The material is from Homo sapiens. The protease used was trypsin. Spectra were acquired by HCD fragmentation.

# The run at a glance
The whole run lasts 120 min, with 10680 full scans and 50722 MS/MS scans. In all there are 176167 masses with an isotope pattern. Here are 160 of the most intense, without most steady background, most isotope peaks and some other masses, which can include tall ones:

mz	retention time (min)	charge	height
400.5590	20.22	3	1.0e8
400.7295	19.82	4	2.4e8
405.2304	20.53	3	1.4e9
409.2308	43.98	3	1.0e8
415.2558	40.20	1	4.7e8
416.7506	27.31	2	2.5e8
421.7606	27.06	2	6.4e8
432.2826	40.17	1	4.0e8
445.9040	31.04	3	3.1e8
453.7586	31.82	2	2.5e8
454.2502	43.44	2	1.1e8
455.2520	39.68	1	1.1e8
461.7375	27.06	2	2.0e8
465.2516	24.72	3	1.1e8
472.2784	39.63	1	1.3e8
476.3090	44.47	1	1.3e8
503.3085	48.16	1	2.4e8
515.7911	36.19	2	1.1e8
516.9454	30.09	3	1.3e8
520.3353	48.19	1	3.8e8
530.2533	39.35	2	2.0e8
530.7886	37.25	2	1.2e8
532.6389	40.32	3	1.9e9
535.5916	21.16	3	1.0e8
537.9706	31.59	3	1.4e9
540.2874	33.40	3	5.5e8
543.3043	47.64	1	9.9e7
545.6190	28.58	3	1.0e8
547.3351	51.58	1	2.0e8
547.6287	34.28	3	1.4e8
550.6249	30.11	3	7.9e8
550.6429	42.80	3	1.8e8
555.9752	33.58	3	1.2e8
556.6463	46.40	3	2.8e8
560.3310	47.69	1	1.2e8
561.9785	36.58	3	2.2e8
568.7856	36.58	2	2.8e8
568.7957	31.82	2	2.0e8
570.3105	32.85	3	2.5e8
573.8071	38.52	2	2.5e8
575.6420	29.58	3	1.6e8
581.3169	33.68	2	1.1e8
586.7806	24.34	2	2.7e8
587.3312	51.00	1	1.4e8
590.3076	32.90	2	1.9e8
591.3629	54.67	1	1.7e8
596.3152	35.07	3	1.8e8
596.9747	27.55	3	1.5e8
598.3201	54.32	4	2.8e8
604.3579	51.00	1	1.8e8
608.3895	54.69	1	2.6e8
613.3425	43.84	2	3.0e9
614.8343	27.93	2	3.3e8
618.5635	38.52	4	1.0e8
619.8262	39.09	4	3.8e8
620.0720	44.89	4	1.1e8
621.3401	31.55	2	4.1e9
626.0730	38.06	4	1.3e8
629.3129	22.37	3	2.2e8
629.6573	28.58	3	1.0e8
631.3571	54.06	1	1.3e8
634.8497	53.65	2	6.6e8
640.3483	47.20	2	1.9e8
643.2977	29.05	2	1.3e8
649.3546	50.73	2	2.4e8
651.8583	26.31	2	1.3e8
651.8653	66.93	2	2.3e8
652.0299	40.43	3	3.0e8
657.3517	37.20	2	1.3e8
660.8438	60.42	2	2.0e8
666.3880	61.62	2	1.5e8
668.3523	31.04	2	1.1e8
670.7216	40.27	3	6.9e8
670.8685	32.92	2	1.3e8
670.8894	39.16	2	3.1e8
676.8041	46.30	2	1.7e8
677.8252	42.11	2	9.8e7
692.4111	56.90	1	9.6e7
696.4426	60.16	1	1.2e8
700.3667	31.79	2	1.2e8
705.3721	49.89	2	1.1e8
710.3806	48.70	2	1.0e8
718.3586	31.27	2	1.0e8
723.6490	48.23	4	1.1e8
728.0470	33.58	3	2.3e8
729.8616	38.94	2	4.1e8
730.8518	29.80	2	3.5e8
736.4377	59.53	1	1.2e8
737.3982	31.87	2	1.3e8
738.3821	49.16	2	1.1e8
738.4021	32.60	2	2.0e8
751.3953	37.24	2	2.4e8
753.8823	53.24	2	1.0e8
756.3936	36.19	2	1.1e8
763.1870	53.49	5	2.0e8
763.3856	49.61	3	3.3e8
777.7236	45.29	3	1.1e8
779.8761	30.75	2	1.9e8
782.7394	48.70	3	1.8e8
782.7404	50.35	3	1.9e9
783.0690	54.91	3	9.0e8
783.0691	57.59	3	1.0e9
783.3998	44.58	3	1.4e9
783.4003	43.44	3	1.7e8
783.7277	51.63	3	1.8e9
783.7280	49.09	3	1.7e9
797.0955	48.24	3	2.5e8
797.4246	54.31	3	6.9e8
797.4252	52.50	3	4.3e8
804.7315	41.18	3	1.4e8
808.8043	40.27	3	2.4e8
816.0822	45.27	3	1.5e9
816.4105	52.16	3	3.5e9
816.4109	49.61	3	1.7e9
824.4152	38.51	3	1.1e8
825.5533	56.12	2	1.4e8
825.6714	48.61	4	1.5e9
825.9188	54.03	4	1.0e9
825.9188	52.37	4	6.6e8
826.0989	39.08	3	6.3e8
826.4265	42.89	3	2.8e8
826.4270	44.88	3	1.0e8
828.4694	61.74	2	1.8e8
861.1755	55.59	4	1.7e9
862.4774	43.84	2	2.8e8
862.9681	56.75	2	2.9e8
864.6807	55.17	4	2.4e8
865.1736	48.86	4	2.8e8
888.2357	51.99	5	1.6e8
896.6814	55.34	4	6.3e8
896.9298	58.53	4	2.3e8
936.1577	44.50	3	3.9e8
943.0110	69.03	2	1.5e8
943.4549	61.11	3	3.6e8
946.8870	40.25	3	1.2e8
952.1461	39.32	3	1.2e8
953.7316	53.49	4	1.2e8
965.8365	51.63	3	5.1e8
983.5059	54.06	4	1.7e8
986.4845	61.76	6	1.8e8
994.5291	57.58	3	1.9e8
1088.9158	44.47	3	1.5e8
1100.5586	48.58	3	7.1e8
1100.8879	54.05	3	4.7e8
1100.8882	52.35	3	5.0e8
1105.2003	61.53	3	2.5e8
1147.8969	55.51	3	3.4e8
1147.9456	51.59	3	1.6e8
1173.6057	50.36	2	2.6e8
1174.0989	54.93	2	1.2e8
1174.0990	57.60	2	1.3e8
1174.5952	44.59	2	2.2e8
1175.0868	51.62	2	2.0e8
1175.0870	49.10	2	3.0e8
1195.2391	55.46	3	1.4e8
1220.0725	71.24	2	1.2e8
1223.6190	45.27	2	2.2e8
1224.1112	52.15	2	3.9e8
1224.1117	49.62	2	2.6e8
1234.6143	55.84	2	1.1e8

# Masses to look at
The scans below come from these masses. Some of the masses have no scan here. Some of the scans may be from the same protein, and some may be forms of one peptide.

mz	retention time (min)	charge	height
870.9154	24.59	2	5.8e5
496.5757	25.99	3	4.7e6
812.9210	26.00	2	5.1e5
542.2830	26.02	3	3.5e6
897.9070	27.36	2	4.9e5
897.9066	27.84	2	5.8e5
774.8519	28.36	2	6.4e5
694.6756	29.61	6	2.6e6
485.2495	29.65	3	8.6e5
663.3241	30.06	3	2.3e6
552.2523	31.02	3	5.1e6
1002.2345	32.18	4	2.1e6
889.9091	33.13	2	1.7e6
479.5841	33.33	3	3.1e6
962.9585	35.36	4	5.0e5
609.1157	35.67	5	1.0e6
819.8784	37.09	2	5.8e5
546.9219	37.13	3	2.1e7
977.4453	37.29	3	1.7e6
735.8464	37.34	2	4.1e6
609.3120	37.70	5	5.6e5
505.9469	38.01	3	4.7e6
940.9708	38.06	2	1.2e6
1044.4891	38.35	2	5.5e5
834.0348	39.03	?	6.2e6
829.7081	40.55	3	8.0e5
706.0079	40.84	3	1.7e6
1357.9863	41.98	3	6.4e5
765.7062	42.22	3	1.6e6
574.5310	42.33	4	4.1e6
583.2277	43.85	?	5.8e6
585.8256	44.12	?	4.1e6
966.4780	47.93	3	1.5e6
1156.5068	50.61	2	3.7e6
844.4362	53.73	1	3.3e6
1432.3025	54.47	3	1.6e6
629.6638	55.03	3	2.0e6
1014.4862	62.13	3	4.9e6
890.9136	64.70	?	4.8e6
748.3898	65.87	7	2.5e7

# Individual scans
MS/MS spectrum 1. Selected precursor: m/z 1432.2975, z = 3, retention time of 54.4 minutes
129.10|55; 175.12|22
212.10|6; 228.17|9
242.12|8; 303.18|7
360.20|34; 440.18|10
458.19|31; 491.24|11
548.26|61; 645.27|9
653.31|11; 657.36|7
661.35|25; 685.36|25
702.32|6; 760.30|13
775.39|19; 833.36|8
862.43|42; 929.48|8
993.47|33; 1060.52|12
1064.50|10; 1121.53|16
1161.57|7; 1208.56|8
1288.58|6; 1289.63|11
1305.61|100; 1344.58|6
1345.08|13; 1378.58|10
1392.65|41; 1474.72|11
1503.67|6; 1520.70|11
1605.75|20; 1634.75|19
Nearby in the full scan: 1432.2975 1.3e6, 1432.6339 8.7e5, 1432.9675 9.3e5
Peak identities:
y1	175.12
y2	303.18
y3	360.20
y4	491.24
y5	548.26
y6	661.35
y7	775.39
y8	862.43
y9	993.47
y10	1064.50
y11	1121.53
y12	1208.56
y13	1305.61
y13 2+	653.31
y14	1392.65
y15	1520.70
y16	1634.75
y25 2+	1344.58
b2	228.17
b7	685.36
b9	929.48
b10	1060.52
b11	1161.57
b12	1289.63
b14	1474.72
b15	1605.75
y13-NH3	1288.58
y15-NH3	1503.67
b25-NH3 2+	1378.58
a7	657.36
internal PN	212.10
internal PGS	242.12
internal PGSSE	458.19
internal PNSSMQ	645.27
y25 2+ M+1	1345.08
Matches:
* KVPGSSEPFMTQGQMPNSSMQDMYNQSPSGAMSNLGMGQR as its M+2 isotope (confidence 45%)
* KVPGSSEPFMTQGQMPN(deam)SSMQDMYNQSPSGAMSNLGMGQR as its M+1 isotope (confidence 40%)
* KVPGSSEPFMTQGQMPNSSMQ(deam)DMYNQSPSGAMSNLGMGQR as its M+1 isotope (confidence 10%)
Either deamidation, or the instrument picked a heavier isotope.
Protein: AT-rich interactive domain-containing protein 1B (ARID1B, Q8NFD5)

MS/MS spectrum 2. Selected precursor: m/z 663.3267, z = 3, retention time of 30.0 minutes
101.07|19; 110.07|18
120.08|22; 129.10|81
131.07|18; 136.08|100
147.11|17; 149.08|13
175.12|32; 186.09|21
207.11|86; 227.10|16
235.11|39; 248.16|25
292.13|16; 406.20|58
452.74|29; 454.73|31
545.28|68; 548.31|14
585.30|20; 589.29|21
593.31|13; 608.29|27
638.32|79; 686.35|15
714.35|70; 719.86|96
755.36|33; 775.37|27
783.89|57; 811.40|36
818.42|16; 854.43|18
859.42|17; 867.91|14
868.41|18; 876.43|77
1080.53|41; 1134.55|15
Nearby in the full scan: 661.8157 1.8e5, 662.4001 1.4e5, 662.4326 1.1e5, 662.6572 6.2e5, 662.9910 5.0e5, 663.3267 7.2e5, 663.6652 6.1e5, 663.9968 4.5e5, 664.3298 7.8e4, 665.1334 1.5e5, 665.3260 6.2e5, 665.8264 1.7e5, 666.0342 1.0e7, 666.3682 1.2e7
Peak identities:
y1	147.11
y2	248.16
y6	608.29
y7	755.36
y8	854.43
y10	1080.53
y11 2+	589.29
b5	585.30
b6	714.35
b7	811.40
b7 2+	406.20
b8 2+	454.73
b10	1134.55
y1-H2O	129.10
a6	686.35
Imm-F	120.08
Matches:
* IERGEEPPPEVFSTGDTK (confidence 99%)
Protein: AT-rich interactive domain-containing protein 1B (ARID1B, Q8NFD5)

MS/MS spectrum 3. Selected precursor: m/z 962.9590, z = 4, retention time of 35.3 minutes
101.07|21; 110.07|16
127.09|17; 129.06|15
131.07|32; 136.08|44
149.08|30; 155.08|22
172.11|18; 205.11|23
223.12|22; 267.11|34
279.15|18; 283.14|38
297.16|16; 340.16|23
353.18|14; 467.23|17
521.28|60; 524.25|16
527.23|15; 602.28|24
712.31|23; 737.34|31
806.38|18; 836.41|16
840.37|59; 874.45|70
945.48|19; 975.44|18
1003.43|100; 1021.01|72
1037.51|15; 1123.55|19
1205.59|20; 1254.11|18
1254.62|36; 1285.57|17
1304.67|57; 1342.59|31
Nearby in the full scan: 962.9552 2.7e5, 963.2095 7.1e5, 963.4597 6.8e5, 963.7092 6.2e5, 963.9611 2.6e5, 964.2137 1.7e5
Peak identities:
y4	521.28
y7	874.45
y8	1037.51
y11	1304.67
y18 2+	1021.01
y22 2+	1205.59
y23 2+	1254.11
y23 3+	836.41
b2	267.11
b4	527.23
b6	712.31
b7	840.37
b8	1003.43
b11	1285.57
b12	1342.59
a8	975.44
internal PG-CO	127.09
internal PG	155.08
internal PGQ	283.14
internal QPN	340.16
internal PPSGQ	467.23
Imm-Q	101.07
Imm-H	110.07
Imm-Y	136.08
y23 2+ M+1	1254.62
Matches:
* HEPYGQQYPGQGPPSGQPPYGGHQPGLYPQQPNYK (confidence 90%)
Protein: AT-rich interactive domain-containing protein 1B (ARID1B, Q8NFD5)

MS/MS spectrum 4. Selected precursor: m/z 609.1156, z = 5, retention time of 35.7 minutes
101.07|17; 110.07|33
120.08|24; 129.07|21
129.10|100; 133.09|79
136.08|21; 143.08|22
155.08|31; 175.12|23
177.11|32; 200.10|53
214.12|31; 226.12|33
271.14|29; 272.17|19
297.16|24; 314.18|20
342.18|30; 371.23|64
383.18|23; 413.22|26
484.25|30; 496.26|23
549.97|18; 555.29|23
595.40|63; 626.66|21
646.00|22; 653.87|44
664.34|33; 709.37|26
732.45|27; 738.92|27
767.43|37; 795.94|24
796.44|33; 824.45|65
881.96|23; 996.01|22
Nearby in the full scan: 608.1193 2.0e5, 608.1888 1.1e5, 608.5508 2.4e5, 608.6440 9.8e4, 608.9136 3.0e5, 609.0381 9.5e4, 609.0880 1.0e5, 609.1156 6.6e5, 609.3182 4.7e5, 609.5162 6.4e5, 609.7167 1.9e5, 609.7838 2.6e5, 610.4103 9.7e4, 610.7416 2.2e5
Peak identities:
y1	175.12
y2	272.17
y5	595.40
y6	732.45
y11 2+	653.87
y13 2+	738.92
y14 2+	767.43
y15 2+	795.94
y16 2+	824.45
y16 3+	549.97
y17 2+	881.96
y21 2+	996.01
y21 3+	664.34
b2	129.07
b3	200.10
b4	271.14
b5	342.18
b6	413.22
b7	484.25
b8	555.29
b10	709.37
a2	101.07
a5	314.18
internal AA	143.08
internal PG	155.08
internal AAA	214.12
internal APG	226.12
internal AAPG	297.16
internal PGPM	383.18
internal PGPML	496.26
Imm-H	110.07
y15 2+ M+1	796.44
Matches:
* GAAAAAAAPGPMLGGGGDGGGGLNSVHHHPLLPR as its M+1 isotope (confidence 99%)
Protein: AT-rich interactive domain-containing protein 1B (ARID1B, Q8NFD5)

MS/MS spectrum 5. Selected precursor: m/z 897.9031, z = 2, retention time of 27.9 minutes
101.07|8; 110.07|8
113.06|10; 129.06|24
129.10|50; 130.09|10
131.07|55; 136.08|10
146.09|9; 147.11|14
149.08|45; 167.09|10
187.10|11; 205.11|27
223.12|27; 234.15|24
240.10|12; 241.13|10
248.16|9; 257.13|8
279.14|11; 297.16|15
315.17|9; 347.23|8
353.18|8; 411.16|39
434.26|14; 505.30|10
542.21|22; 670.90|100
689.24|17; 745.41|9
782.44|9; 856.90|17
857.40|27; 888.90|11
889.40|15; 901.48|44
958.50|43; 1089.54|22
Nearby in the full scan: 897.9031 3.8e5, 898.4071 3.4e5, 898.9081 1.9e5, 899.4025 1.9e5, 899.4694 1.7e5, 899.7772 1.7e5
Peak identities:
y1	147.11
y2	234.15
y3	347.23
y4	434.26
y5	505.30
y11	901.48
y12	958.50
y13	1089.54
b2	257.13
y1-H2O	129.10
y1-NH3	130.09
b2-NH3	240.10
b5-NH3	411.16
b6-NH3	542.21
b7-NH3	689.24
a1	101.07
precursor-H2O 2+	888.90
precursor-NH3 2+	889.40
Matches:
* QQGGGMM(ox)MGPGGGGAASLSK (confidence 90%)
Protein: AT-rich interactive domain-containing protein 1B (ARID1B, Q8NFD5)

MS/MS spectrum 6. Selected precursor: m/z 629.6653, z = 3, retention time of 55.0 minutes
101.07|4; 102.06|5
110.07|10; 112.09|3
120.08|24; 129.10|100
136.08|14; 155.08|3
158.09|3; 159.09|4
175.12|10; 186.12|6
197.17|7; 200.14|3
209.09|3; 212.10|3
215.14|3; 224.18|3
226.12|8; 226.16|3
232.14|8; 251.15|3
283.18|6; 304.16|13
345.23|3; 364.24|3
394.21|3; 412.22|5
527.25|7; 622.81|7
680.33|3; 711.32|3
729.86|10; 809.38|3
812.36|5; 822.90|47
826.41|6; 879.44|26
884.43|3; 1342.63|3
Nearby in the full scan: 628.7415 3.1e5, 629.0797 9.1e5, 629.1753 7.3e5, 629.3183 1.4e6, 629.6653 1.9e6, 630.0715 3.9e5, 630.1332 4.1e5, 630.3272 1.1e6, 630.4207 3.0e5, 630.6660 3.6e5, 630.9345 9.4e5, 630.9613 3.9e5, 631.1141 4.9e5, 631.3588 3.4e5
Peak identities:
y1	175.12
y2	304.16
y5	711.32
y6	812.36
y9 2+	622.81
y10 2+	680.33
y11 2+	729.86
y12 2+	822.90
y13 2+	879.44
y1-NH3	158.09
b2-H2O	224.18
internal LT	215.14
Imm-E	102.06
Imm-R-NH3	112.09
Imm-F	120.08
Imm-Y	136.08
Imm-W	159.09
Matches:
* KLWVDRYLTFMEER as its M+1 isotope (confidence 99%)
Protein: AT-rich interactive domain-containing protein 1B (ARID1B, Q8NFD5)

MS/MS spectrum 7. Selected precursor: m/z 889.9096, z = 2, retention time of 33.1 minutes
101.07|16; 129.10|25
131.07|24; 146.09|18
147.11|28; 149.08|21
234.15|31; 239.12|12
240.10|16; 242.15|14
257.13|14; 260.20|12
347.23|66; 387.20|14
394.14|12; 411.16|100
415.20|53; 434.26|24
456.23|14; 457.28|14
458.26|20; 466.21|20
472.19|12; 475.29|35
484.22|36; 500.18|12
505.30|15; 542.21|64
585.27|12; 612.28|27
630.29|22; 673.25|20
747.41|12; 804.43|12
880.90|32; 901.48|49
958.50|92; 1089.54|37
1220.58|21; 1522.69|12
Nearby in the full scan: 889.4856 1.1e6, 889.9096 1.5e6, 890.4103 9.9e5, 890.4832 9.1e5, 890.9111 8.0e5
Against scan 5, this peptide measures about 15.99 Da lighter. The peaks in common include that scan's y1, y2, y3, y4, y5, y11, y12 and y13.
Peak identities:
y1	147.11
y2	234.15
y3	347.23
y4	434.26
y5	505.30
y9	747.41
y10	804.43
y11	901.48
y12	958.50
y13	1089.54
y14	1220.58
y18	1522.69
b2	257.13
y1-H2O	129.10
b2-H2O	239.12
b2-NH3	240.10
b5-NH3	411.16
b6-NH3	542.21
b7-NH3	673.25
a1	101.07
precursor-H2O 2+	880.90
Matches:
* QQGGGMMMGPGGGGAASLSK (confidence 99%)
Protein: AT-rich interactive domain-containing protein 1B (ARID1B, Q8NFD5)

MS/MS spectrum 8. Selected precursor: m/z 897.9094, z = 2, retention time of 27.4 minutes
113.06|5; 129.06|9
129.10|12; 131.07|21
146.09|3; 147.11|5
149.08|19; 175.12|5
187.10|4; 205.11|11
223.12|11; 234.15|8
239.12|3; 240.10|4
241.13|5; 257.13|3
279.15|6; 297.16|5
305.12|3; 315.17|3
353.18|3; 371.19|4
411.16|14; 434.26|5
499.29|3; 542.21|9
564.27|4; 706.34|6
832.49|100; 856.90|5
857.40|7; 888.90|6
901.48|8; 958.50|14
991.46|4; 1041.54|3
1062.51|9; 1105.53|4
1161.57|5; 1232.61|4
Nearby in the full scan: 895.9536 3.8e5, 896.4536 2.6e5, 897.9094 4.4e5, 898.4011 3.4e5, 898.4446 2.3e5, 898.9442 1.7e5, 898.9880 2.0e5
Same precursor as scan 5. A modification may sit on another residue here, which would move the fragments between the two sites. The peaks in common include that scan's b2, y1, y2, y4, y11 and y12.
Peak identities:
y1	147.11
y2	234.15
y4	434.26
y11	901.48
y12	958.50
y13	1105.53
b2	257.13
y1-H2O	129.10
y13-CH4SO	1041.54
b2-H2O	239.12
b2-NH3	240.10
b5-NH3	411.16
b6-NH3	542.21
precursor-H2O 2+	888.90
Matches:
* QQGGGMMM(ox)GPGGGGAASLSK (confidence 85%)
Protein: AT-rich interactive domain-containing protein 1B (ARID1B, Q8NFD5)

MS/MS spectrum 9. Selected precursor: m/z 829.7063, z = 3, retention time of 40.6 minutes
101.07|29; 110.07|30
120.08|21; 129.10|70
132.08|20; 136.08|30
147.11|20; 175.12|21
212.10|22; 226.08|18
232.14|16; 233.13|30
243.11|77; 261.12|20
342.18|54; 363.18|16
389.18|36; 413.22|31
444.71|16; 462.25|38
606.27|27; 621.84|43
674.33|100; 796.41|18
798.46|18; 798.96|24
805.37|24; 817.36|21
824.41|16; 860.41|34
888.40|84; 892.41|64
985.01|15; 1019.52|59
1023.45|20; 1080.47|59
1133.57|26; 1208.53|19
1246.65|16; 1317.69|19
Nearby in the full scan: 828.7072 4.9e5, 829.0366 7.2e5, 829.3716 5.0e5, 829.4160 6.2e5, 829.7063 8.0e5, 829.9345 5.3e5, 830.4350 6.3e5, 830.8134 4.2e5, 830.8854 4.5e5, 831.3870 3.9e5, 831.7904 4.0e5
Peak identities:
y1	175.12
y2	232.14
y3	363.18
y4	462.25
y6	674.33
y7	805.37
y8	892.41
y9	1023.45
y10	1080.47
y11	1208.53
b5	606.27
b7	817.36
b8	888.40
b8 2+	444.71
b8-CH4SO	824.41
a8	860.41
internal PN	212.10
internal PY-CO	233.13
internal PY	261.12
internal PYQ	389.18
Imm-Q	101.07
Imm-Y	136.08
Matches:
* RNSM(ox)TPNAPYQQGMSMPDVMGR as its M+3 isotope (confidence 90%)
* RNSM(ox)TPNAPYQ(deam)QGMSMPDVMGR as its M+2 isotope (confidence 10%)
Either deamidation, or the instrument picked a heavier isotope.
Protein: AT-rich interactive domain-containing protein 1B (ARID1B, Q8NFD5)

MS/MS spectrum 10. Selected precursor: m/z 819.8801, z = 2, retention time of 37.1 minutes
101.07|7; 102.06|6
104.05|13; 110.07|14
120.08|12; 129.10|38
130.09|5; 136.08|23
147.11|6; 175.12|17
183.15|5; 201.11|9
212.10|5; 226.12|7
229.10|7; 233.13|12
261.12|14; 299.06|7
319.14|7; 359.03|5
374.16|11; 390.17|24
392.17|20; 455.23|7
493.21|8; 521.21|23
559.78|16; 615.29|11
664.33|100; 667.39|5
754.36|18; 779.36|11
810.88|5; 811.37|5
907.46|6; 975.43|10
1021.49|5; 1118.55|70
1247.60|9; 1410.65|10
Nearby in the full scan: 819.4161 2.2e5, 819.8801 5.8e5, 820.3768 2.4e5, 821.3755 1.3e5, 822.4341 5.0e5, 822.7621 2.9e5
Peak identities:
y1	175.12
y6	664.33
y7	779.36
y8	907.46
y9	1021.49
y10	1118.55
y10 2+	559.78
y11	1247.60
y12	1410.65
y13 2+	754.36
b2	229.10
b3	392.17
b4	521.21
b8	975.43
y11-H2O 2+	615.29
b3-H2O	374.16
a2	201.11
a4	493.21
precursor-H2O 2+	810.88
precursor-NH3 2+	811.37
internal PN	212.10
internal PY-CO	233.13
internal PY	261.12
internal PYE	390.17
internal PNKD	455.23
Imm-E	102.06
Imm-M	104.05
Imm-F	120.08
Imm-Y	136.08
Matches:
* MPYEPNKDPFGGMR (confidence 99%)
Protein: AT-rich interactive domain-containing protein 1B (ARID1B, Q8NFD5)

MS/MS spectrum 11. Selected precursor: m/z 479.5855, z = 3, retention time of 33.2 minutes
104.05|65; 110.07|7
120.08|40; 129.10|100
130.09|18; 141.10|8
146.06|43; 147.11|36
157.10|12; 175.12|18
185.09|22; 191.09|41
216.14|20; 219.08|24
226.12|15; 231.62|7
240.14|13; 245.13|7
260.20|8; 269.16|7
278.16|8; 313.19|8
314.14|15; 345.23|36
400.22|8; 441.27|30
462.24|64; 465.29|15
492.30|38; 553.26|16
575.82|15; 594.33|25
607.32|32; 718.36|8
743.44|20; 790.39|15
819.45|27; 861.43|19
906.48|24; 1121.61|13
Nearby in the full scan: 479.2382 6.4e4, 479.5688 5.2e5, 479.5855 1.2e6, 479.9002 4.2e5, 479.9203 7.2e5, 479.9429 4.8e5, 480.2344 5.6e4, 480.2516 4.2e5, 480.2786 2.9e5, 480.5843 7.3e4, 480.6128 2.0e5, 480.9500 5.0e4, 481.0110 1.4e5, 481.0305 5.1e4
Peak identities:
y1	147.11
y2	278.16
y4	462.24
y4 2+	231.62
y7	819.45
y8	906.48
y10	1121.61
b2	219.08
y1-H2O	129.10
y1-NH3	130.09
a2	191.09
internal PSK	313.19
internal SPSK	400.22
Imm-M	104.05
Imm-F	120.08
Matches:
* MSPSKSPFLPSMK (confidence 99%)
Protein: AT-rich interactive domain-containing protein 1B (ARID1B, Q8NFD5)

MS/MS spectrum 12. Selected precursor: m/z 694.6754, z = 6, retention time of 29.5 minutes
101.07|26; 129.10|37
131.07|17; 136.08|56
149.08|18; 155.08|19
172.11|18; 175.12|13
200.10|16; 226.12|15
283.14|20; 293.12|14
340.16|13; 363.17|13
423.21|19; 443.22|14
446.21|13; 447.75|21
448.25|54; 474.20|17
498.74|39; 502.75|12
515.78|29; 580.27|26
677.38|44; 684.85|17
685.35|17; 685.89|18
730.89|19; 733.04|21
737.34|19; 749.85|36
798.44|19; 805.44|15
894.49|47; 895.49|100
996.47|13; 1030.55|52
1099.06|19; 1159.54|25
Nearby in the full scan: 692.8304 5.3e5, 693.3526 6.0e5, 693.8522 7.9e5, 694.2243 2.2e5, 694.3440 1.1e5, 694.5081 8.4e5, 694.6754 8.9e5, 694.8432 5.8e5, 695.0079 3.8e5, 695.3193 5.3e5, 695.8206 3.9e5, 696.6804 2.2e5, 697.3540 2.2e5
Peak identities:
y1	175.12
y5	677.38
y6	805.44
y8	1030.55
y8 2+	515.78
y12 2+	730.89
y19 2+	1099.06
y19 3+	733.04
b3	423.21
b8	996.47
b8 2+	498.74
b9	1159.54
b9 2+	580.27
b13 2+	749.85
internal PG	155.08
internal QP	226.12
internal PGQ	283.14
internal QPN	340.16
internal PYGQ	446.21
Imm-Q	101.07
Imm-Y	136.08
Matches:
* RHEPYGQQYPGQGPPSGQPPYGGHQPGLYPQQPNYKR as its M+2 isotope (confidence 85%)
Protein: AT-rich interactive domain-containing protein 1B (ARID1B, Q8NFD5)

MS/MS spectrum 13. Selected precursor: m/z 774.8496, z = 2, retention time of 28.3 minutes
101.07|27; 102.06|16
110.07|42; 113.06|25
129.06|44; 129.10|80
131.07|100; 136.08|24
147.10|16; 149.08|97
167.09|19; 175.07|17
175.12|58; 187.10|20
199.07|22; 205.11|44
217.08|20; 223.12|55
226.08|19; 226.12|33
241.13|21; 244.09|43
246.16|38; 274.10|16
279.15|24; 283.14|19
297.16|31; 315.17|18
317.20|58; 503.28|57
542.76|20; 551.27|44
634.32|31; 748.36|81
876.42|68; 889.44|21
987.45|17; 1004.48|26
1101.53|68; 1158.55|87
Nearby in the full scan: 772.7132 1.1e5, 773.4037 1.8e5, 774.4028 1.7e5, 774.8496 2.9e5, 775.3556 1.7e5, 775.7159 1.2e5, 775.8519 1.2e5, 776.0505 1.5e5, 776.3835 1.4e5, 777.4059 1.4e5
Peak identities:
y1	175.12
y2	246.16
y3	317.20
y4	503.28
y5	634.32
y6	748.36
y7	876.42
y8	1004.48
y9	1101.53
y9 2+	551.27
y10	1158.55
b2	175.07
y8-NH3	987.45
y9-NH3 2+	542.76
b3-H2O	244.09
internal SE-H2O	199.07
internal SE	217.08
internal PQ	226.12
internal SEG	274.10
internal GPQ	283.14
Imm-Q	101.07
Imm-E	102.06
Matches:
* SSSEGPQQNMWAAR (confidence 99%)
Protein: AT-rich interactive domain-containing protein 1B (ARID1B, Q8NFD5)

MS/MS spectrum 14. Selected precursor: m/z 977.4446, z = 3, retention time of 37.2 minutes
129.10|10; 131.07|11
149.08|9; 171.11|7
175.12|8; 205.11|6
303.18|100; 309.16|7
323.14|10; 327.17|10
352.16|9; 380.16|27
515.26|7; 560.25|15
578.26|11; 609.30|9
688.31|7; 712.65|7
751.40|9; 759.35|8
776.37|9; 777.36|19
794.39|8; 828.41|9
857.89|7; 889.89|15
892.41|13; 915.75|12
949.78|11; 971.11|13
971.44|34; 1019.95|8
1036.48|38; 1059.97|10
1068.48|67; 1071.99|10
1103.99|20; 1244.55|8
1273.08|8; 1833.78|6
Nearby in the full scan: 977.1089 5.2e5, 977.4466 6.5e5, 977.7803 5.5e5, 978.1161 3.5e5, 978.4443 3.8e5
Peak identities:
y1	175.12
y2	303.18
y4	515.26
y7	892.41
y15 2+	889.89
y17 2+	1019.95
y18 2+	1068.48
y19 2+	1103.99
b9	794.39
y7-CH4SO	828.41
y15-CH4SO 2+	857.89
y18-CH4SO 2+	1036.48
y18-NH3 2+	1059.97
y19-CH4SO 2+	1071.99
b4-NH3	323.14
b5-NH3	380.16
b7-NH3	578.26
b9-H2O	776.37
b9-NH3	777.36
precursor-H2O 3+	971.11
precursor-NH3 3+	971.44
internal PGGP	309.16
internal PTQ	327.17
Matches:
* QGPGGPTQAPPYPGMNRTDDMM(ox)VPDQR as its M+1 isotope (confidence 50%)
* QGPGGPTQAPPYPGMNRTDDM(ox)MVPDQR as its M+1 isotope (confidence 40%)
The doubt is over which residue is modified.
Protein: AT-rich interactive domain-containing protein 1B (ARID1B, Q8NFD5)

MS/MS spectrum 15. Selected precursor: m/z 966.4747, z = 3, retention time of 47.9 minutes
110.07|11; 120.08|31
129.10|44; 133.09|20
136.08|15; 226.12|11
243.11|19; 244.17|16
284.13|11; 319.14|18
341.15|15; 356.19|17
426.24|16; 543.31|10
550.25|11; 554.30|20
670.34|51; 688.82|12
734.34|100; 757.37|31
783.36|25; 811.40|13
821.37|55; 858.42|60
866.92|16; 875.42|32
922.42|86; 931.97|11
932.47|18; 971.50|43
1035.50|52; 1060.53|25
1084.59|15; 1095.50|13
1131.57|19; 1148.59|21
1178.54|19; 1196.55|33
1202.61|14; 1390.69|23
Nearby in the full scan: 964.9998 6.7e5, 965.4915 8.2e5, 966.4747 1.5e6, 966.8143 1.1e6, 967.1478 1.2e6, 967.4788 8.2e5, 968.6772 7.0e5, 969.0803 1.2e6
Peak identities:
y4	550.25
y5 2+	319.14
y6	734.34
y7	821.37
y8	922.42
y9	1035.50
y10	1148.59
y12	1390.69
b7	783.36
b11	1095.50
b12	1196.55
b16 2+	811.40
b17 2+	875.42
b18 2+	931.97
y6-CH4SO	670.34
y7-CH4SO	757.37
y8-CH4SO	858.42
y9-CH4SO	971.50
y10-CH4SO	1084.59
b12-H2O	1178.54
b14-H2O 2+	688.82
b17-NH3 2+	866.92
internal QN	243.11
internal LNQ	356.19
internal PTLN	426.24
internal PTLNQ	554.30
Imm-H	110.07
Imm-F	120.08
b18 2+ M+1	932.47
Matches:
* FAGQNQHPSGATPTLNQLLTSPSPMM(ox)R (confidence 45%)
* FAGQNQHPSGATPTLNQLLTSPSPM(ox)MR (confidence 45%)
The doubt is over which residue is modified.
Protein: AT-rich interactive domain-containing protein 1B (ARID1B, Q8NFD5)

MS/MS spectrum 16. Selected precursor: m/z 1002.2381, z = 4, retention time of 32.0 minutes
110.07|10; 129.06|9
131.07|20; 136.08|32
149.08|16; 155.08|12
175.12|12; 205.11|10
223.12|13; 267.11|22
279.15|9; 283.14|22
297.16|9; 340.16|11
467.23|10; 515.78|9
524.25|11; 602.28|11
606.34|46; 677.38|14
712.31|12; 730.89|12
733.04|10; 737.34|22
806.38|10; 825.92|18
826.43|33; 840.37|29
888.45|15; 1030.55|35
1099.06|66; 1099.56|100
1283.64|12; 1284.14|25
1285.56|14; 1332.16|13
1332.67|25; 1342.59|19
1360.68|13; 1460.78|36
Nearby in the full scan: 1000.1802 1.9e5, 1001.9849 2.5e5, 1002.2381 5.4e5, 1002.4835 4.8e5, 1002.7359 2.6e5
Peak identities:
y1	175.12
y5	677.38
y8	1030.55
y8 2+	515.78
y12	1460.78
y12 2+	730.89
y19 2+	1099.06
y19 3+	733.04
y23 2+	1283.64
y24 2+	1332.16
y24 3+	888.45
y25 2+	1360.68
b2	267.11
b6	712.31
b7	840.37
b11	1285.56
b12	1342.59
internal PG	155.08
internal PGQ	283.14
internal QPN	340.16
internal PPSGQ	467.23
Imm-H	110.07
Imm-Y	136.08
y19 2+ M+1	1099.56
y23 2+ M+1	1284.14
y24 2+ M+1	1332.67
Matches:
* HEPYGQQYPGQGPPSGQPPYGGHQPGLYPQQPNYKR as its M+1 isotope (confidence 90%)
Protein: AT-rich interactive domain-containing protein 1B (ARID1B, Q8NFD5)

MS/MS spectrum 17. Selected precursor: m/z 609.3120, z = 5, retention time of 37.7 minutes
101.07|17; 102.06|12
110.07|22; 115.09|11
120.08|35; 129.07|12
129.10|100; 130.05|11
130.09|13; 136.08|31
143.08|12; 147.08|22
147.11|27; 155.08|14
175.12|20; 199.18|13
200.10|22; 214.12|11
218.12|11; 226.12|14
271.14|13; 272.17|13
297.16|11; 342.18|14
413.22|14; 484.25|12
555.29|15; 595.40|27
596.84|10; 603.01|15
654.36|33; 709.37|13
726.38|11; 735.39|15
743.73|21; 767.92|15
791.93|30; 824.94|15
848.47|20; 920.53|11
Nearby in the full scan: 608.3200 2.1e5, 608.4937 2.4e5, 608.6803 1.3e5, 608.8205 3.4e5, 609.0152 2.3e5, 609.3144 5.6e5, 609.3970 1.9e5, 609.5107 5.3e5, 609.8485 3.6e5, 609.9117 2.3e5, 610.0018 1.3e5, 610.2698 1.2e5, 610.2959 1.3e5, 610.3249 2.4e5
Peak identities:
y1	175.12
y2	272.17
y5	595.40
y10 2+	596.84
y11 2+	654.36
y14 2+	767.92
y16 2+	824.94
b2	129.07
b3	200.10
b4	271.14
b5	342.18
b6	413.22
b7	484.25
b8	555.29
b10	709.37
a2	101.07
internal AAA	214.12
internal APG	226.12
internal AAPG	297.16
Imm-H	110.07
Matches:
* GAAAAAAAPGPMLGGGGDGGGGLN(deam)SVHHHPLLPR as its M+1 isotope (confidence 90%)
Protein: AT-rich interactive domain-containing protein 1B (ARID1B, Q8NFD5)

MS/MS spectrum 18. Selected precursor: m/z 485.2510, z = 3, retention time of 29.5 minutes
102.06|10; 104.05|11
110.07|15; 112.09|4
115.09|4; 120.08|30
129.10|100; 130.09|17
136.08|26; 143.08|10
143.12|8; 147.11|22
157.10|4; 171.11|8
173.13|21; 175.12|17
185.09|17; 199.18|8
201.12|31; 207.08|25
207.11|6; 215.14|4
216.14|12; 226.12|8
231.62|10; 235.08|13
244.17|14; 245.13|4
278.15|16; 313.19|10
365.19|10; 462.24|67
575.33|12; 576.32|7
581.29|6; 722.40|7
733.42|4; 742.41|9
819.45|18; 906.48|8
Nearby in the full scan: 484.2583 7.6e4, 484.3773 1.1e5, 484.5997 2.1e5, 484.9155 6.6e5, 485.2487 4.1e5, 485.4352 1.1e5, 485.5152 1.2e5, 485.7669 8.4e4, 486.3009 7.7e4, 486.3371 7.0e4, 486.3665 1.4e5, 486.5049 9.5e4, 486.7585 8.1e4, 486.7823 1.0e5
Peak identities:
y1	147.11
y2	278.15
y3	365.19
y4	462.24
y4 2+	231.62
y5	575.33
y6	722.40
y7	819.45
y8	906.48
b2	235.08
y1-H2O	129.10
y1-NH3	130.09
a2	207.08
internal SP-CO	157.10
internal SP	185.09
internal SK	216.14
internal PF	245.13
internal PSK	313.19
Imm-M	104.05
Imm-F	120.08
Matches:
* M(ox)SPSKSPFLPSMK as its M+1 isotope (confidence 99%)
Protein: AT-rich interactive domain-containing protein 1B (ARID1B, Q8NFD5)

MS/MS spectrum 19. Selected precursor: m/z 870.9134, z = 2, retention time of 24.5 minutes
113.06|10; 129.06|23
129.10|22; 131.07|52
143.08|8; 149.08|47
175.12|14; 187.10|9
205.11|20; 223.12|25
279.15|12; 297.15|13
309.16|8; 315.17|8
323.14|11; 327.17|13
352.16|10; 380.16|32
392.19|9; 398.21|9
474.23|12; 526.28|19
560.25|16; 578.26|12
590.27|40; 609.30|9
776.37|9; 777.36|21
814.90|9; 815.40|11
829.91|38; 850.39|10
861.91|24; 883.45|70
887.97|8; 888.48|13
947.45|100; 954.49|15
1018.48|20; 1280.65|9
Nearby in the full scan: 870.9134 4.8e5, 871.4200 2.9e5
Peak identities:
y1	175.12
y5	590.27
y7	850.39
y8	947.45
y8 2+	474.23
y9	1018.48
y5-CH4SO	526.28
y8-CH4SO	883.45
y9-CH4SO	954.49
y12-CH4SO	1280.65
b4-NH3	323.14
b5-NH3	380.16
b7-NH3	578.26
b9-H2O	776.37
b9-NH3	777.36
precursor-H2O 2+	861.91
internal QAP	297.15
internal PGGP	309.16
internal PTQ	327.17
internal PTQA	398.21
Matches:
* QGPGGPTQAPPYPGM(ox)NR (confidence 85%)
Protein: AT-rich interactive domain-containing protein 1B (ARID1B, Q8NFD5)

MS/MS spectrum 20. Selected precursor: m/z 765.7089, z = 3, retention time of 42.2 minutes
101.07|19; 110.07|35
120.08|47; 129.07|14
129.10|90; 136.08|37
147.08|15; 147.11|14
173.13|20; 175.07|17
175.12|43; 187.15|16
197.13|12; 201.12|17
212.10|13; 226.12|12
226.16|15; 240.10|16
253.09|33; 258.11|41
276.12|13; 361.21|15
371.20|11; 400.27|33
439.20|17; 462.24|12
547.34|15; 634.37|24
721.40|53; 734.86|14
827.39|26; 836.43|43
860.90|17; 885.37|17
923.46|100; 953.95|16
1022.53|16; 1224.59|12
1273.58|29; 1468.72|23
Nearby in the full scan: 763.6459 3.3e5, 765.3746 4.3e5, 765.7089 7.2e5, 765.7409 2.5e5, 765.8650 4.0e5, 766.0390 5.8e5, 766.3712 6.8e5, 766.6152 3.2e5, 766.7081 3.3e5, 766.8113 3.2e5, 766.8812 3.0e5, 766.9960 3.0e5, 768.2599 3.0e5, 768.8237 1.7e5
Peak identities:
y1	175.12
y3	400.27
y4	547.34
y5	634.37
y6	721.40
y6 2+	361.21
y7	836.43
y8	923.46
y8 2+	462.24
y9	1022.53
y11	1224.59
y13	1468.72
y13 2+	734.86
y15 2+	860.90
y17 2+	953.95
b2	175.07
b3	276.12
b8	827.39
b12	1273.58
b3-H2O	258.11
b4-H2O	371.20
a2	147.08
internal IS-CO	173.13
internal IS	201.12
internal PK	226.16
internal HD	253.09
internal SVHD	439.20
Imm-H	110.07
Imm-F	120.08
Matches:
* SSTISVHDPFSDVSDSSFPKR (confidence 99%)
Protein: AT-rich interactive domain-containing protein 1B (ARID1B, Q8NFD5)

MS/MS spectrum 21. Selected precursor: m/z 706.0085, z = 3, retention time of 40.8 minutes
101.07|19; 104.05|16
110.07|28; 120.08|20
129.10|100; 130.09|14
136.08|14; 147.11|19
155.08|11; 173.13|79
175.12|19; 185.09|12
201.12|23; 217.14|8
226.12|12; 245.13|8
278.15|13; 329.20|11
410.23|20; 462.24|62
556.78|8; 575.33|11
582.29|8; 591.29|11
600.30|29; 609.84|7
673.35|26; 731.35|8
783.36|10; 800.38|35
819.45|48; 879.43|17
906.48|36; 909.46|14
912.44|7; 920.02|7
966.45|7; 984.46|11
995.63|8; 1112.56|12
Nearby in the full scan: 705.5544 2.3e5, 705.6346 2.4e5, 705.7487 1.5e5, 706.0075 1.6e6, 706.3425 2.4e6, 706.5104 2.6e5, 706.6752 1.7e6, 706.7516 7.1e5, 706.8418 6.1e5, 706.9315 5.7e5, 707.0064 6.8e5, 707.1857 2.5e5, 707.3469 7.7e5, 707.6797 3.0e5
Against scan 11, the neutral mass is about 679.27 Da heavier. Recurring here: that scan's y1, y2, y4, y7 and y8.
Peak identities:
y1	147.11
y2	278.15
y4	462.24
y5	575.33
y7	819.45
y7 2+	410.23
y8	906.48
y11 2+	609.84
b2	201.12
b6	731.35
y1-H2O	129.10
y1-NH3	130.09
y16-H3PO4 2+	909.46
b7-H3PO4	800.38
b9-H3PO4	984.46
b10-H3PO4	1112.56
b10-H3PO4 2+	556.78
a2	173.13
precursor-H3PO4 3+	673.35
internal PS	185.09
internal PF-CO	217.14
internal PF	245.13
Imm-M	104.05
Imm-F	120.08
Matches:
* SLENRMS(ph)PSKSPFLPSMK (confidence 98%)
Protein: AT-rich interactive domain-containing protein 1B (ARID1B, Q8NFD5)

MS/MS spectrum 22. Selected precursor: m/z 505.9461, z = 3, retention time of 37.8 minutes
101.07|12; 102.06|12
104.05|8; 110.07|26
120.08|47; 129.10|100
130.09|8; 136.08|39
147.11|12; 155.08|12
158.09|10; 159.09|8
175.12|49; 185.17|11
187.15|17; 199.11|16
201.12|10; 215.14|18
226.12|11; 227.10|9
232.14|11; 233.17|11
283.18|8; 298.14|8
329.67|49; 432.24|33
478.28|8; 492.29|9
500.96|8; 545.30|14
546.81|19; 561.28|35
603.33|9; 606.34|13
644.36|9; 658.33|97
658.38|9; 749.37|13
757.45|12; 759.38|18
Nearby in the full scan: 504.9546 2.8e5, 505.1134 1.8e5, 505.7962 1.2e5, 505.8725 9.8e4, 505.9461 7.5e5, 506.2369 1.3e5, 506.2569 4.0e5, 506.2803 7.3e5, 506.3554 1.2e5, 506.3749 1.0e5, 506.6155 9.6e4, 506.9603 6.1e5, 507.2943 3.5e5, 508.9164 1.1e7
Peak identities:
y1	175.12
y3	432.24
y4	561.28
y5	658.33
y5 2+	329.67
y6	759.38
b2	215.14
b5	545.30
b6	658.38
b7	757.45
b9 2+	478.28
y1-NH3	158.09
a2	187.15
internal TP	199.11
internal VT	201.12
internal PE	227.10
internal PEA	298.14
Imm-E	102.06
Imm-W	159.09
Matches:
* ITSKDIVTPEAWR (confidence 99%)
Protein: AT-rich interactive domain-containing protein 1B (ARID1B, Q8NFD5)

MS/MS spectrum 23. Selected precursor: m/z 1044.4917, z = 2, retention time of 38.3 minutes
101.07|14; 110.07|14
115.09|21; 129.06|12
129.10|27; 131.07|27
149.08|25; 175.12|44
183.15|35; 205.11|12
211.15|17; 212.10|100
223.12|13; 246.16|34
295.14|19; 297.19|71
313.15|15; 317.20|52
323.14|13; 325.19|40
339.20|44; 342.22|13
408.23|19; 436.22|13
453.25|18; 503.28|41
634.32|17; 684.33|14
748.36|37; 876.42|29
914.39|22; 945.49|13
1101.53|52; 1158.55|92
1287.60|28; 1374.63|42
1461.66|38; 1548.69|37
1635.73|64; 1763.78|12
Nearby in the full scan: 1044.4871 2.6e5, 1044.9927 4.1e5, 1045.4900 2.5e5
Against scan 13, this peptide measures about 539.28 Da heavier. The peaks in common include scan 13's y2, y3, y4, y5, y6, y7, y9 and y10.
Peak identities:
y1	175.12
y2	246.16
y3	317.20
y4	503.28
y5	634.32
y6	748.36
y7	876.42
y9	1101.53
y10	1158.55
y11	1287.60
y12	1374.63
y13	1461.66
y14	1548.69
y15	1635.73
y16	1763.78
b3	212.10
b4	325.19
b5	453.25
b5-NH3	436.22
a4	297.19
internal PL-CO	183.15
internal PL	211.15
internal PLQ	339.20
Imm-Q	101.07
Matches:
* GGPLQSSSSEGPQQNMWAAR (confidence 99%)
Protein: AT-rich interactive domain-containing protein 1B (ARID1B, Q8NFD5)

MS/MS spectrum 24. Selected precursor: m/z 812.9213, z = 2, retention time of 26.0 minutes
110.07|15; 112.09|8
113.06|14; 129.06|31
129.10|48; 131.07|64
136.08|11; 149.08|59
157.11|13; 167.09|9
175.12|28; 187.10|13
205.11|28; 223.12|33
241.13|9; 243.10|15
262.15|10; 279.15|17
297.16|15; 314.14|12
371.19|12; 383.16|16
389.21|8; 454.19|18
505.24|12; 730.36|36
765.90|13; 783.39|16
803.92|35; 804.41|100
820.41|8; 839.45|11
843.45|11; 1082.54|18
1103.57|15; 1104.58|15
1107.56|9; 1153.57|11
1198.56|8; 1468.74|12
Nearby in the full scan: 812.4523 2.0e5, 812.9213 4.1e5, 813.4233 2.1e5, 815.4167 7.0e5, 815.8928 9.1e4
Peak identities:
y1	175.12
y2	262.15
y12	1468.74
b7	843.45
b9	1103.57
y1-H2O	157.11
y4-NH3	505.24
precursor-H2O 2+	803.92
precursor-NH3 2+	804.41
Imm-R-NH3	112.09
Imm-Y	136.08
b9 M+1	1104.58
Matches:
* RPIQGQYPYPYSR (confidence 90%)
Protein: AT-rich interactive domain-containing protein 1B (ARID1B, Q8NFD5)

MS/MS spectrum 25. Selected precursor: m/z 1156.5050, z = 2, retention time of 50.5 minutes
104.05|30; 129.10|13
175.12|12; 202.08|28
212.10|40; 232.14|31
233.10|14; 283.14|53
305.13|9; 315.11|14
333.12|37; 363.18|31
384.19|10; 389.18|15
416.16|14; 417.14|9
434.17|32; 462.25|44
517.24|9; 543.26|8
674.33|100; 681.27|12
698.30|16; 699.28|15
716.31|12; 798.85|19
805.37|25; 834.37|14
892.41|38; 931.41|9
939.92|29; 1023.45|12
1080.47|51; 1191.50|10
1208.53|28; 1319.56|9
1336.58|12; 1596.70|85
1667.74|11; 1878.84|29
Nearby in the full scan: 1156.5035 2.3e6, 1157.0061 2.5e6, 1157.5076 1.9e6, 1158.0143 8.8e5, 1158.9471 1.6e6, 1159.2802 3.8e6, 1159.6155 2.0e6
Peak identities:
y1	175.12
y2	232.14
y3	363.18
y4	462.25
y6	674.33
y7	805.37
y8	892.41
y9	1023.45
y10	1080.47
y11	1208.53
y12	1336.58
y14	1596.70
y14 2+	798.85
y15	1667.74
y15 2+	834.37
y17	1878.84
y17 2+	939.92
b2	202.08
b3	333.12
b4	434.17
b7	716.31
y11-NH3	1191.50
y12-NH3	1319.56
y17-NH3 2+	931.41
b3-H2O	315.11
b4-H2O	416.16
b4-NH3	417.14
b7-H2O	698.30
b7-NH3	699.28
a3	305.13
internal PN	212.10
internal MT	233.10
internal PNA	283.14
internal TPNA	384.19
internal PYQ	389.18
internal PYQQ	517.24
internal PNAPY	543.26
Imm-M	104.05
Matches:
* NSMTPNAPYQQGMSMPDVMGR (confidence 99%)
Protein: AT-rich interactive domain-containing protein 1B (ARID1B, Q8NFD5)

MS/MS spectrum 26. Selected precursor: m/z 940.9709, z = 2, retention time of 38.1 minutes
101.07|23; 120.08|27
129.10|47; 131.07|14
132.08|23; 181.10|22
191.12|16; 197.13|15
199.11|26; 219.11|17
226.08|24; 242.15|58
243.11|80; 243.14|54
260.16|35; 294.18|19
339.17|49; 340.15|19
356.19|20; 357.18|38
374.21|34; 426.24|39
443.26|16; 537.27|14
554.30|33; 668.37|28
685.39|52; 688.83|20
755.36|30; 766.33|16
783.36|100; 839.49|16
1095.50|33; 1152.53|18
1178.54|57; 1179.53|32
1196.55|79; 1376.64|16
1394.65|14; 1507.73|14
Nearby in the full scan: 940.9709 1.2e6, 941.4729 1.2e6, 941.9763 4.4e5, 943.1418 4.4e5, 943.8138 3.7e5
Peak identities:
y2	260.16
y3	374.21
y6	685.39
b2	219.11
b7	783.36
b11	1095.50
b12	1196.55
b14	1394.65
b15	1507.73
y2-H2O	242.15
y2-NH3	243.14
y3-H2O	356.19
y3-NH3	357.18
y6-NH3	668.37
b7-NH3	766.33
b12-H2O	1178.54
b12-NH3	1179.53
b14-H2O	1376.64
b14-H2O 2+	688.83
a2	191.12
a7	755.36
internal TP-H2O	181.10
internal TP	199.11
internal QN	243.11
internal PTLN	426.24
internal PTLNQ	554.30
Imm-Q	101.07
Imm-F	120.08
Matches:
* FAGQNQHPSGATPTLNQL (confidence 90%)
Protein: AT-rich interactive domain-containing protein 1B (ARID1B, Q8NFD5)

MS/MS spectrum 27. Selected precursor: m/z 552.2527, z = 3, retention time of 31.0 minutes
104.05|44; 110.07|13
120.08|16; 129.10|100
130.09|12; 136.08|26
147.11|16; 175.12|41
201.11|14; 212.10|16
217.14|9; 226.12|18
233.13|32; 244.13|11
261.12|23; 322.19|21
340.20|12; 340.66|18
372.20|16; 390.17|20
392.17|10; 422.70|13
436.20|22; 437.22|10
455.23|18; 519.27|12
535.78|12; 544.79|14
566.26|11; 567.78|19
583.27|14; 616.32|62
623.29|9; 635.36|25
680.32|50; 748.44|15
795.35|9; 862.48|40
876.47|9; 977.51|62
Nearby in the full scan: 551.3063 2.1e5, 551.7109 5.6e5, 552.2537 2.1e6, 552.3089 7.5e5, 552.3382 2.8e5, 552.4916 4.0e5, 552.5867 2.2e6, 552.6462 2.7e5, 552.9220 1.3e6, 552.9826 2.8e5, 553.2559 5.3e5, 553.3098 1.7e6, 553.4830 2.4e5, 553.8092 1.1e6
Relative to scan 10, the neutral mass is about 15.99 Da heavier. The peaks in common include that scan's b3 and y1. Shifted by that mass, divided by the ion's charge: that scan's y6 to 680.32, y7 to 795.35, y10 2+ to 567.78.
Peak identities:
y1	175.12
y4	436.20
y5	583.27
y6	680.32
y6 2+	340.66
y7	795.35
y10 2+	567.78
b3	392.17
y4-CH4SO	372.20
y5-CH4SO	519.27
y6-CH4SO	616.32
y10-CH4SO 2+	535.78
y11-H2O 2+	623.29
a2	201.11
internal PNK	340.20
internal PYE	390.17
internal PNKD	455.23
Imm-M	104.05
Imm-F	120.08
Imm-Y	136.08
Matches:
* MPYEPNKDPFGGM(ox)R (confidence 99%)
Protein: AT-rich interactive domain-containing protein 1B (ARID1B, Q8NFD5)

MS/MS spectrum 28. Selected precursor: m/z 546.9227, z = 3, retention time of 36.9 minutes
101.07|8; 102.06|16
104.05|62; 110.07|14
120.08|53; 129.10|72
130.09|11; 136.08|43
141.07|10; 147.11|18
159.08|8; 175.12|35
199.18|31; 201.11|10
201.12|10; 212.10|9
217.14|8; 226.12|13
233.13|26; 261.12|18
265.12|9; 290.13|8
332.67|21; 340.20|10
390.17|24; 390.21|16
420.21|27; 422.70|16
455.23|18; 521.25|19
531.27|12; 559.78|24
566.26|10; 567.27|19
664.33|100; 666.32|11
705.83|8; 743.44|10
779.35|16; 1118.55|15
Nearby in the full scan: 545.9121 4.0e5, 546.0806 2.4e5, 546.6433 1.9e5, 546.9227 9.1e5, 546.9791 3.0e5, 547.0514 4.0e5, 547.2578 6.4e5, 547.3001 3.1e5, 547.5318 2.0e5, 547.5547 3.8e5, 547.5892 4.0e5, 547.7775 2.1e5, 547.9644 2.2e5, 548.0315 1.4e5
Same neutral mass as scan 10, in a different charge state and at about the same time. Shared peaks include scan 10's y1, y6, y7, y10 and y10 2+.
Peak identities:
y1	175.12
y4	420.21
y5	567.27
y6	664.33
y6 2+	332.67
y7	779.35
y10	1118.55
y10 2+	559.78
y12 2+	705.83
a2	201.11
internal PN	212.10
internal PY-CO	233.13
internal PY	261.12
internal PNK	340.20
internal PYE	390.17
internal PNKD	455.23
Imm-E	102.06
Imm-M	104.05
Imm-F	120.08
Imm-Y	136.08
Matches:
* MPYEPNKDPFGGMR (confidence 99%)
Protein: AT-rich interactive domain-containing protein 1B (ARID1B, Q8NFD5)

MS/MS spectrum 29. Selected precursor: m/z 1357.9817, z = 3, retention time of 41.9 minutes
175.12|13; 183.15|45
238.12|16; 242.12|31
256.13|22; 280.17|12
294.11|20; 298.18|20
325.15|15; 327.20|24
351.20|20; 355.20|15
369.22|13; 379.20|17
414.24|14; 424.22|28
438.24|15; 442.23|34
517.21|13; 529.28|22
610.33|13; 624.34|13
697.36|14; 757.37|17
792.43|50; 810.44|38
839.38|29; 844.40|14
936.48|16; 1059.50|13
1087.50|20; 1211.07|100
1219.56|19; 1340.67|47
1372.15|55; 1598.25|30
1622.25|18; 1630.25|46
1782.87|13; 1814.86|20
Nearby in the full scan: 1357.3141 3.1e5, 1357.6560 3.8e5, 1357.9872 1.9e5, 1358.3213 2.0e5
Peak identities:
y1	175.12
y4	529.28
y6	757.37
y7	844.40
y9	1059.50
y12	1340.67
y23 2+	1211.07
y26 2+	1372.15
y31 2+	1630.25
b3	242.12
b4	355.20
b5	442.23
b7	610.33
b8	697.36
b9	810.44
y31-CH4SO 2+	1598.25
b5-H2O	424.22
b9-H2O	792.43
a4	327.20
a5	414.24
internal SPA-H2O	238.12
internal SPA	256.13
internal PIS-H2O	280.17
internal PIS	298.18
internal ISPA	369.22
internal PGSQM(ox)	517.21
Matches:
* SGPISPASIPGSQM(ox)PPQPPGSQSESSSHPALSQSPMPQER as its M+3 isotope (confidence 90%)
Protein: AT-rich interactive domain-containing protein 1B (ARID1B, Q8NFD5)

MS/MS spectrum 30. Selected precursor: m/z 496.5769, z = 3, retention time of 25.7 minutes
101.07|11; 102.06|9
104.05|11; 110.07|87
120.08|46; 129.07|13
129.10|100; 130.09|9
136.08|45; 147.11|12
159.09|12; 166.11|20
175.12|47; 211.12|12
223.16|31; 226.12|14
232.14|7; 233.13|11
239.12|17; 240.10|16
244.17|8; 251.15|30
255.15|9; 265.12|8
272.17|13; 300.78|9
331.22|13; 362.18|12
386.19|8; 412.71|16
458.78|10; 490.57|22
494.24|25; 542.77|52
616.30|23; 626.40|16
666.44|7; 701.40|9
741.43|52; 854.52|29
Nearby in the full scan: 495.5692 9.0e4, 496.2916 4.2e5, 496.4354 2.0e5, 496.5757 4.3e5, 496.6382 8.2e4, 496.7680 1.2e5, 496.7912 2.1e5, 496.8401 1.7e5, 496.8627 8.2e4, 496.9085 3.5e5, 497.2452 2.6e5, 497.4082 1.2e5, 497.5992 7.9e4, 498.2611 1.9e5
Peak identities:
y1	175.12
y2	331.22
y2 2+	166.11
y7 2+	412.71
y8 2+	494.24
y9 2+	542.77
y9 3+	362.18
y10 2+	616.30
b2-H2O	239.12
b2-NH3	240.10
b3-H2O	386.19
a1	101.07
precursor-H2O 3+	490.57
internal GA	129.07
Imm-F	120.08
Imm-Y	136.08
Matches:
* QQFPYGASYDRR (confidence 99%)
Protein: AT-rich interactive domain-containing protein 1B (ARID1B, Q8NFD5)

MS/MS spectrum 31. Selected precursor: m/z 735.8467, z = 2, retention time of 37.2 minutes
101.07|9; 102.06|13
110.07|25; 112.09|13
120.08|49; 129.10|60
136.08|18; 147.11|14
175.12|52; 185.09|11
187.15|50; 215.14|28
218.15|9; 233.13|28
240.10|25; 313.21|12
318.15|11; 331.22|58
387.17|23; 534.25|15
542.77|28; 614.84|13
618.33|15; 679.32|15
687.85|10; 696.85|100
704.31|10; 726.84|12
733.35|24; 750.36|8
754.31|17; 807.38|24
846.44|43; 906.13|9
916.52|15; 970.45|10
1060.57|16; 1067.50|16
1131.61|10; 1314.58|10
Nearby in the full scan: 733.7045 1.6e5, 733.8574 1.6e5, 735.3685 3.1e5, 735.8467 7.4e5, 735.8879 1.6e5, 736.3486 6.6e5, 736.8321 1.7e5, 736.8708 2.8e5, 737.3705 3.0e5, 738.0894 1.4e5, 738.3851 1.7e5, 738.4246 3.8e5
Compared with scan 30, the neutral mass is about 17.03 Da lighter. Shared peaks include that scan's y1, y2 and y9 2+.
Peak identities:
y1	175.12
y2	331.22
y9 2+	542.77
b2	240.10
b3	387.17
b6	704.31
y2-H2O	313.21
y5-NH3	679.32
y6-NH3	750.36
y7-NH3	807.38
y8-NH3	970.45
y9-NH3	1067.50
y9-NH3 2+	534.25
precursor-H2O 2+	726.84
internal PYG	318.15
Imm-Q	101.07
Imm-R-NH3	112.09
Imm-F	120.08
Imm-Y	136.08
Matches:
* (pyro)-QQFPYGASYDRR (confidence 90%)
Protein: AT-rich interactive domain-containing protein 1B (ARID1B, Q8NFD5)

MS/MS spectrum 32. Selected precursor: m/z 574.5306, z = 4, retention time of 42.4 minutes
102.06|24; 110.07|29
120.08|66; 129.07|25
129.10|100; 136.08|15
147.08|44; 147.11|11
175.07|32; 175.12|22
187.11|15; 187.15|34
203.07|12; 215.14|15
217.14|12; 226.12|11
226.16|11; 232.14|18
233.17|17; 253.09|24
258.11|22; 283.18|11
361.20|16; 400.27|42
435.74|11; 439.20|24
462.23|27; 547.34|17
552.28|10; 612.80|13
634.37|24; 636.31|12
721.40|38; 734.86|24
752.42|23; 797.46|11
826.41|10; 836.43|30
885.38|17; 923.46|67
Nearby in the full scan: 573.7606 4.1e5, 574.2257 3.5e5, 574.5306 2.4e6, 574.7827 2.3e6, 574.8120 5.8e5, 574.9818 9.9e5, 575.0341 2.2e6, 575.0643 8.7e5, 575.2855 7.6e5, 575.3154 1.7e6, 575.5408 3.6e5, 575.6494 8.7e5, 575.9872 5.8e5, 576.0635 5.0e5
Same neutral mass as scan 20, in a different charge state and at about the same time. The peaks in common include that scan's y4, y5, y6, y6 2+, y7, y8, y8 2+ and y13 2+.
Peak identities:
y1	175.12
y3	400.27
y4	547.34
y5	634.37
y6	721.40
y6 2+	361.20
y7	836.43
y8	923.46
y8 2+	462.23
y11 2+	612.80
y13 2+	734.86
y17 3+	636.31
b2	175.07
b3-H2O	258.11
a2	147.08
internal SV	187.11
internal TI-CO	187.15
internal SD	203.07
internal TI	215.14
internal PK	226.16
internal HD	253.09
internal SVHD	439.20
Imm-H	110.07
Imm-F	120.08
Matches:
* SSTISVHDPFSDVSDSSFPKR (confidence 99%)
Protein: AT-rich interactive domain-containing protein 1B (ARID1B, Q8NFD5)

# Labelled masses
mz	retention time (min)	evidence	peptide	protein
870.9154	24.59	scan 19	QGPGGPTQAPPYPGM(ox)NR	ARID1B
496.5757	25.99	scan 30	QQFPYGASYDRR	ARID1B
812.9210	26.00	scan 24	RPIQGQYPYPYSR	ARID1B
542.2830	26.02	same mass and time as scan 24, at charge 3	RPIQGQYPYPYSR	ARID1B
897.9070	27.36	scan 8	QQGGGMMM(ox)GPGGGGAASLSK	ARID1B
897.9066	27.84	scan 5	QQGGGMM(ox)MGPGGGGAASLSK	ARID1B
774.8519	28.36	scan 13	SSSEGPQQNMWAAR	ARID1B
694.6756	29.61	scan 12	RHEPYGQQYPGQGPPSGQPPYGGHQPGLYPQQPNYKR as its M+2 isotope	ARID1B
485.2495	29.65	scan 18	M(ox)SPSKSPFLPSMK as its M+1 isotope	ARID1B
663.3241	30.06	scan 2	IERGEEPPPEVFSTGDTK	ARID1B
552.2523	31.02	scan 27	MPYEPNKDPFGGM(ox)R	ARID1B
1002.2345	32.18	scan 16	HEPYGQQYPGQGPPSGQPPYGGHQPGLYPQQPNYKR as its M+1 isotope	ARID1B
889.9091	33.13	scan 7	QQGGGMMMGPGGGGAASLSK	ARID1B
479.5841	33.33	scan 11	MSPSKSPFLPSMK	ARID1B
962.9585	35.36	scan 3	HEPYGQQYPGQGPPSGQPPYGGHQPGLYPQQPNYK	ARID1B
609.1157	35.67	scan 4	GAAAAAAAPGPMLGGGGDGGGGLNSVHHHPLLPR as its M+1 isotope	ARID1B
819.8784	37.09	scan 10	MPYEPNKDPFGGMR	ARID1B
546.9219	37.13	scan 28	MPYEPNKDPFGGMR	ARID1B
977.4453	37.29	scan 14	QGPGGPTQAPPYPGMNRTDDMM(ox)VPDQR as its M+1 isotope (site uncertain)	ARID1B
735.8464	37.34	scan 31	(pyro)-QQFPYGASYDRR	ARID1B
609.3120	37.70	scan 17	GAAAAAAAPGPMLGGGGDGGGGLN(deam)SVHHHPLLPR as its M+1 isotope	ARID1B
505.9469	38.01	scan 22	ITSKDIVTPEAWR	ARID1B
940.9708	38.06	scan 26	FAGQNQHPSGATPTLNQL	ARID1B
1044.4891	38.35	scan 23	GGPLQSSSSEGPQQNMWAAR	ARID1B
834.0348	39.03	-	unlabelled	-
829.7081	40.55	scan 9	RNSM(ox)TPNAPYQQGMSMPDVMGR as its M+3 isotope	ARID1B
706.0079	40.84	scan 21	SLENRMS(ph)PSKSPFLPSMK	ARID1B
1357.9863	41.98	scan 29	SGPISPASIPGSQM(ox)PPQPPGSQSESSSHPALSQSPMPQER as its M+3 isotope	ARID1B
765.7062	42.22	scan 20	SSTISVHDPFSDVSDSSFPKR	ARID1B
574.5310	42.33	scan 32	SSTISVHDPFSDVSDSSFPKR	ARID1B
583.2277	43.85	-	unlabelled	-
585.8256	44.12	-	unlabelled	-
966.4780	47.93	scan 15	FAGQNQHPSGATPTLNQLLTSPSPMM(ox)R (site uncertain)	ARID1B
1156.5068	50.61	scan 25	NSMTPNAPYQQGMSMPDVMGR	ARID1B
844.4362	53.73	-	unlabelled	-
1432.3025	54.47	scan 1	KVPGSSEPFMTQGQMPNSSMQDMYNQSPSGAMSNLGMGQR as its M+2 isotope (uncertain)	ARID1B
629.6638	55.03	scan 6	KLWVDRYLTFMEER as its M+1 isotope	ARID1B
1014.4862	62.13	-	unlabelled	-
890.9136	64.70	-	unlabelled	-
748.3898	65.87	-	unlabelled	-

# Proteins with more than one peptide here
- Scans 1, 2, 3, 4, 5, 6, 7, 8, 9, 10, 11, 12, 13, 14, 15, 16, 17, 18, 19, 20, 21, 22, 23, 24, 25, 26, 27, 28, 29, 30, 31 and 32: 24 peptides of AT-rich interactive domain-containing protein 1B (ARID1B, Q8NFD5). These scans cover residues 46-79, 456-475, 488-514, 821-860, 1140-1153, 1226-1243, 1301-1444, 1487-1499, 1519-1538, 1549-1575, 1632-1649 and 1696-1708 of its 2319 residues.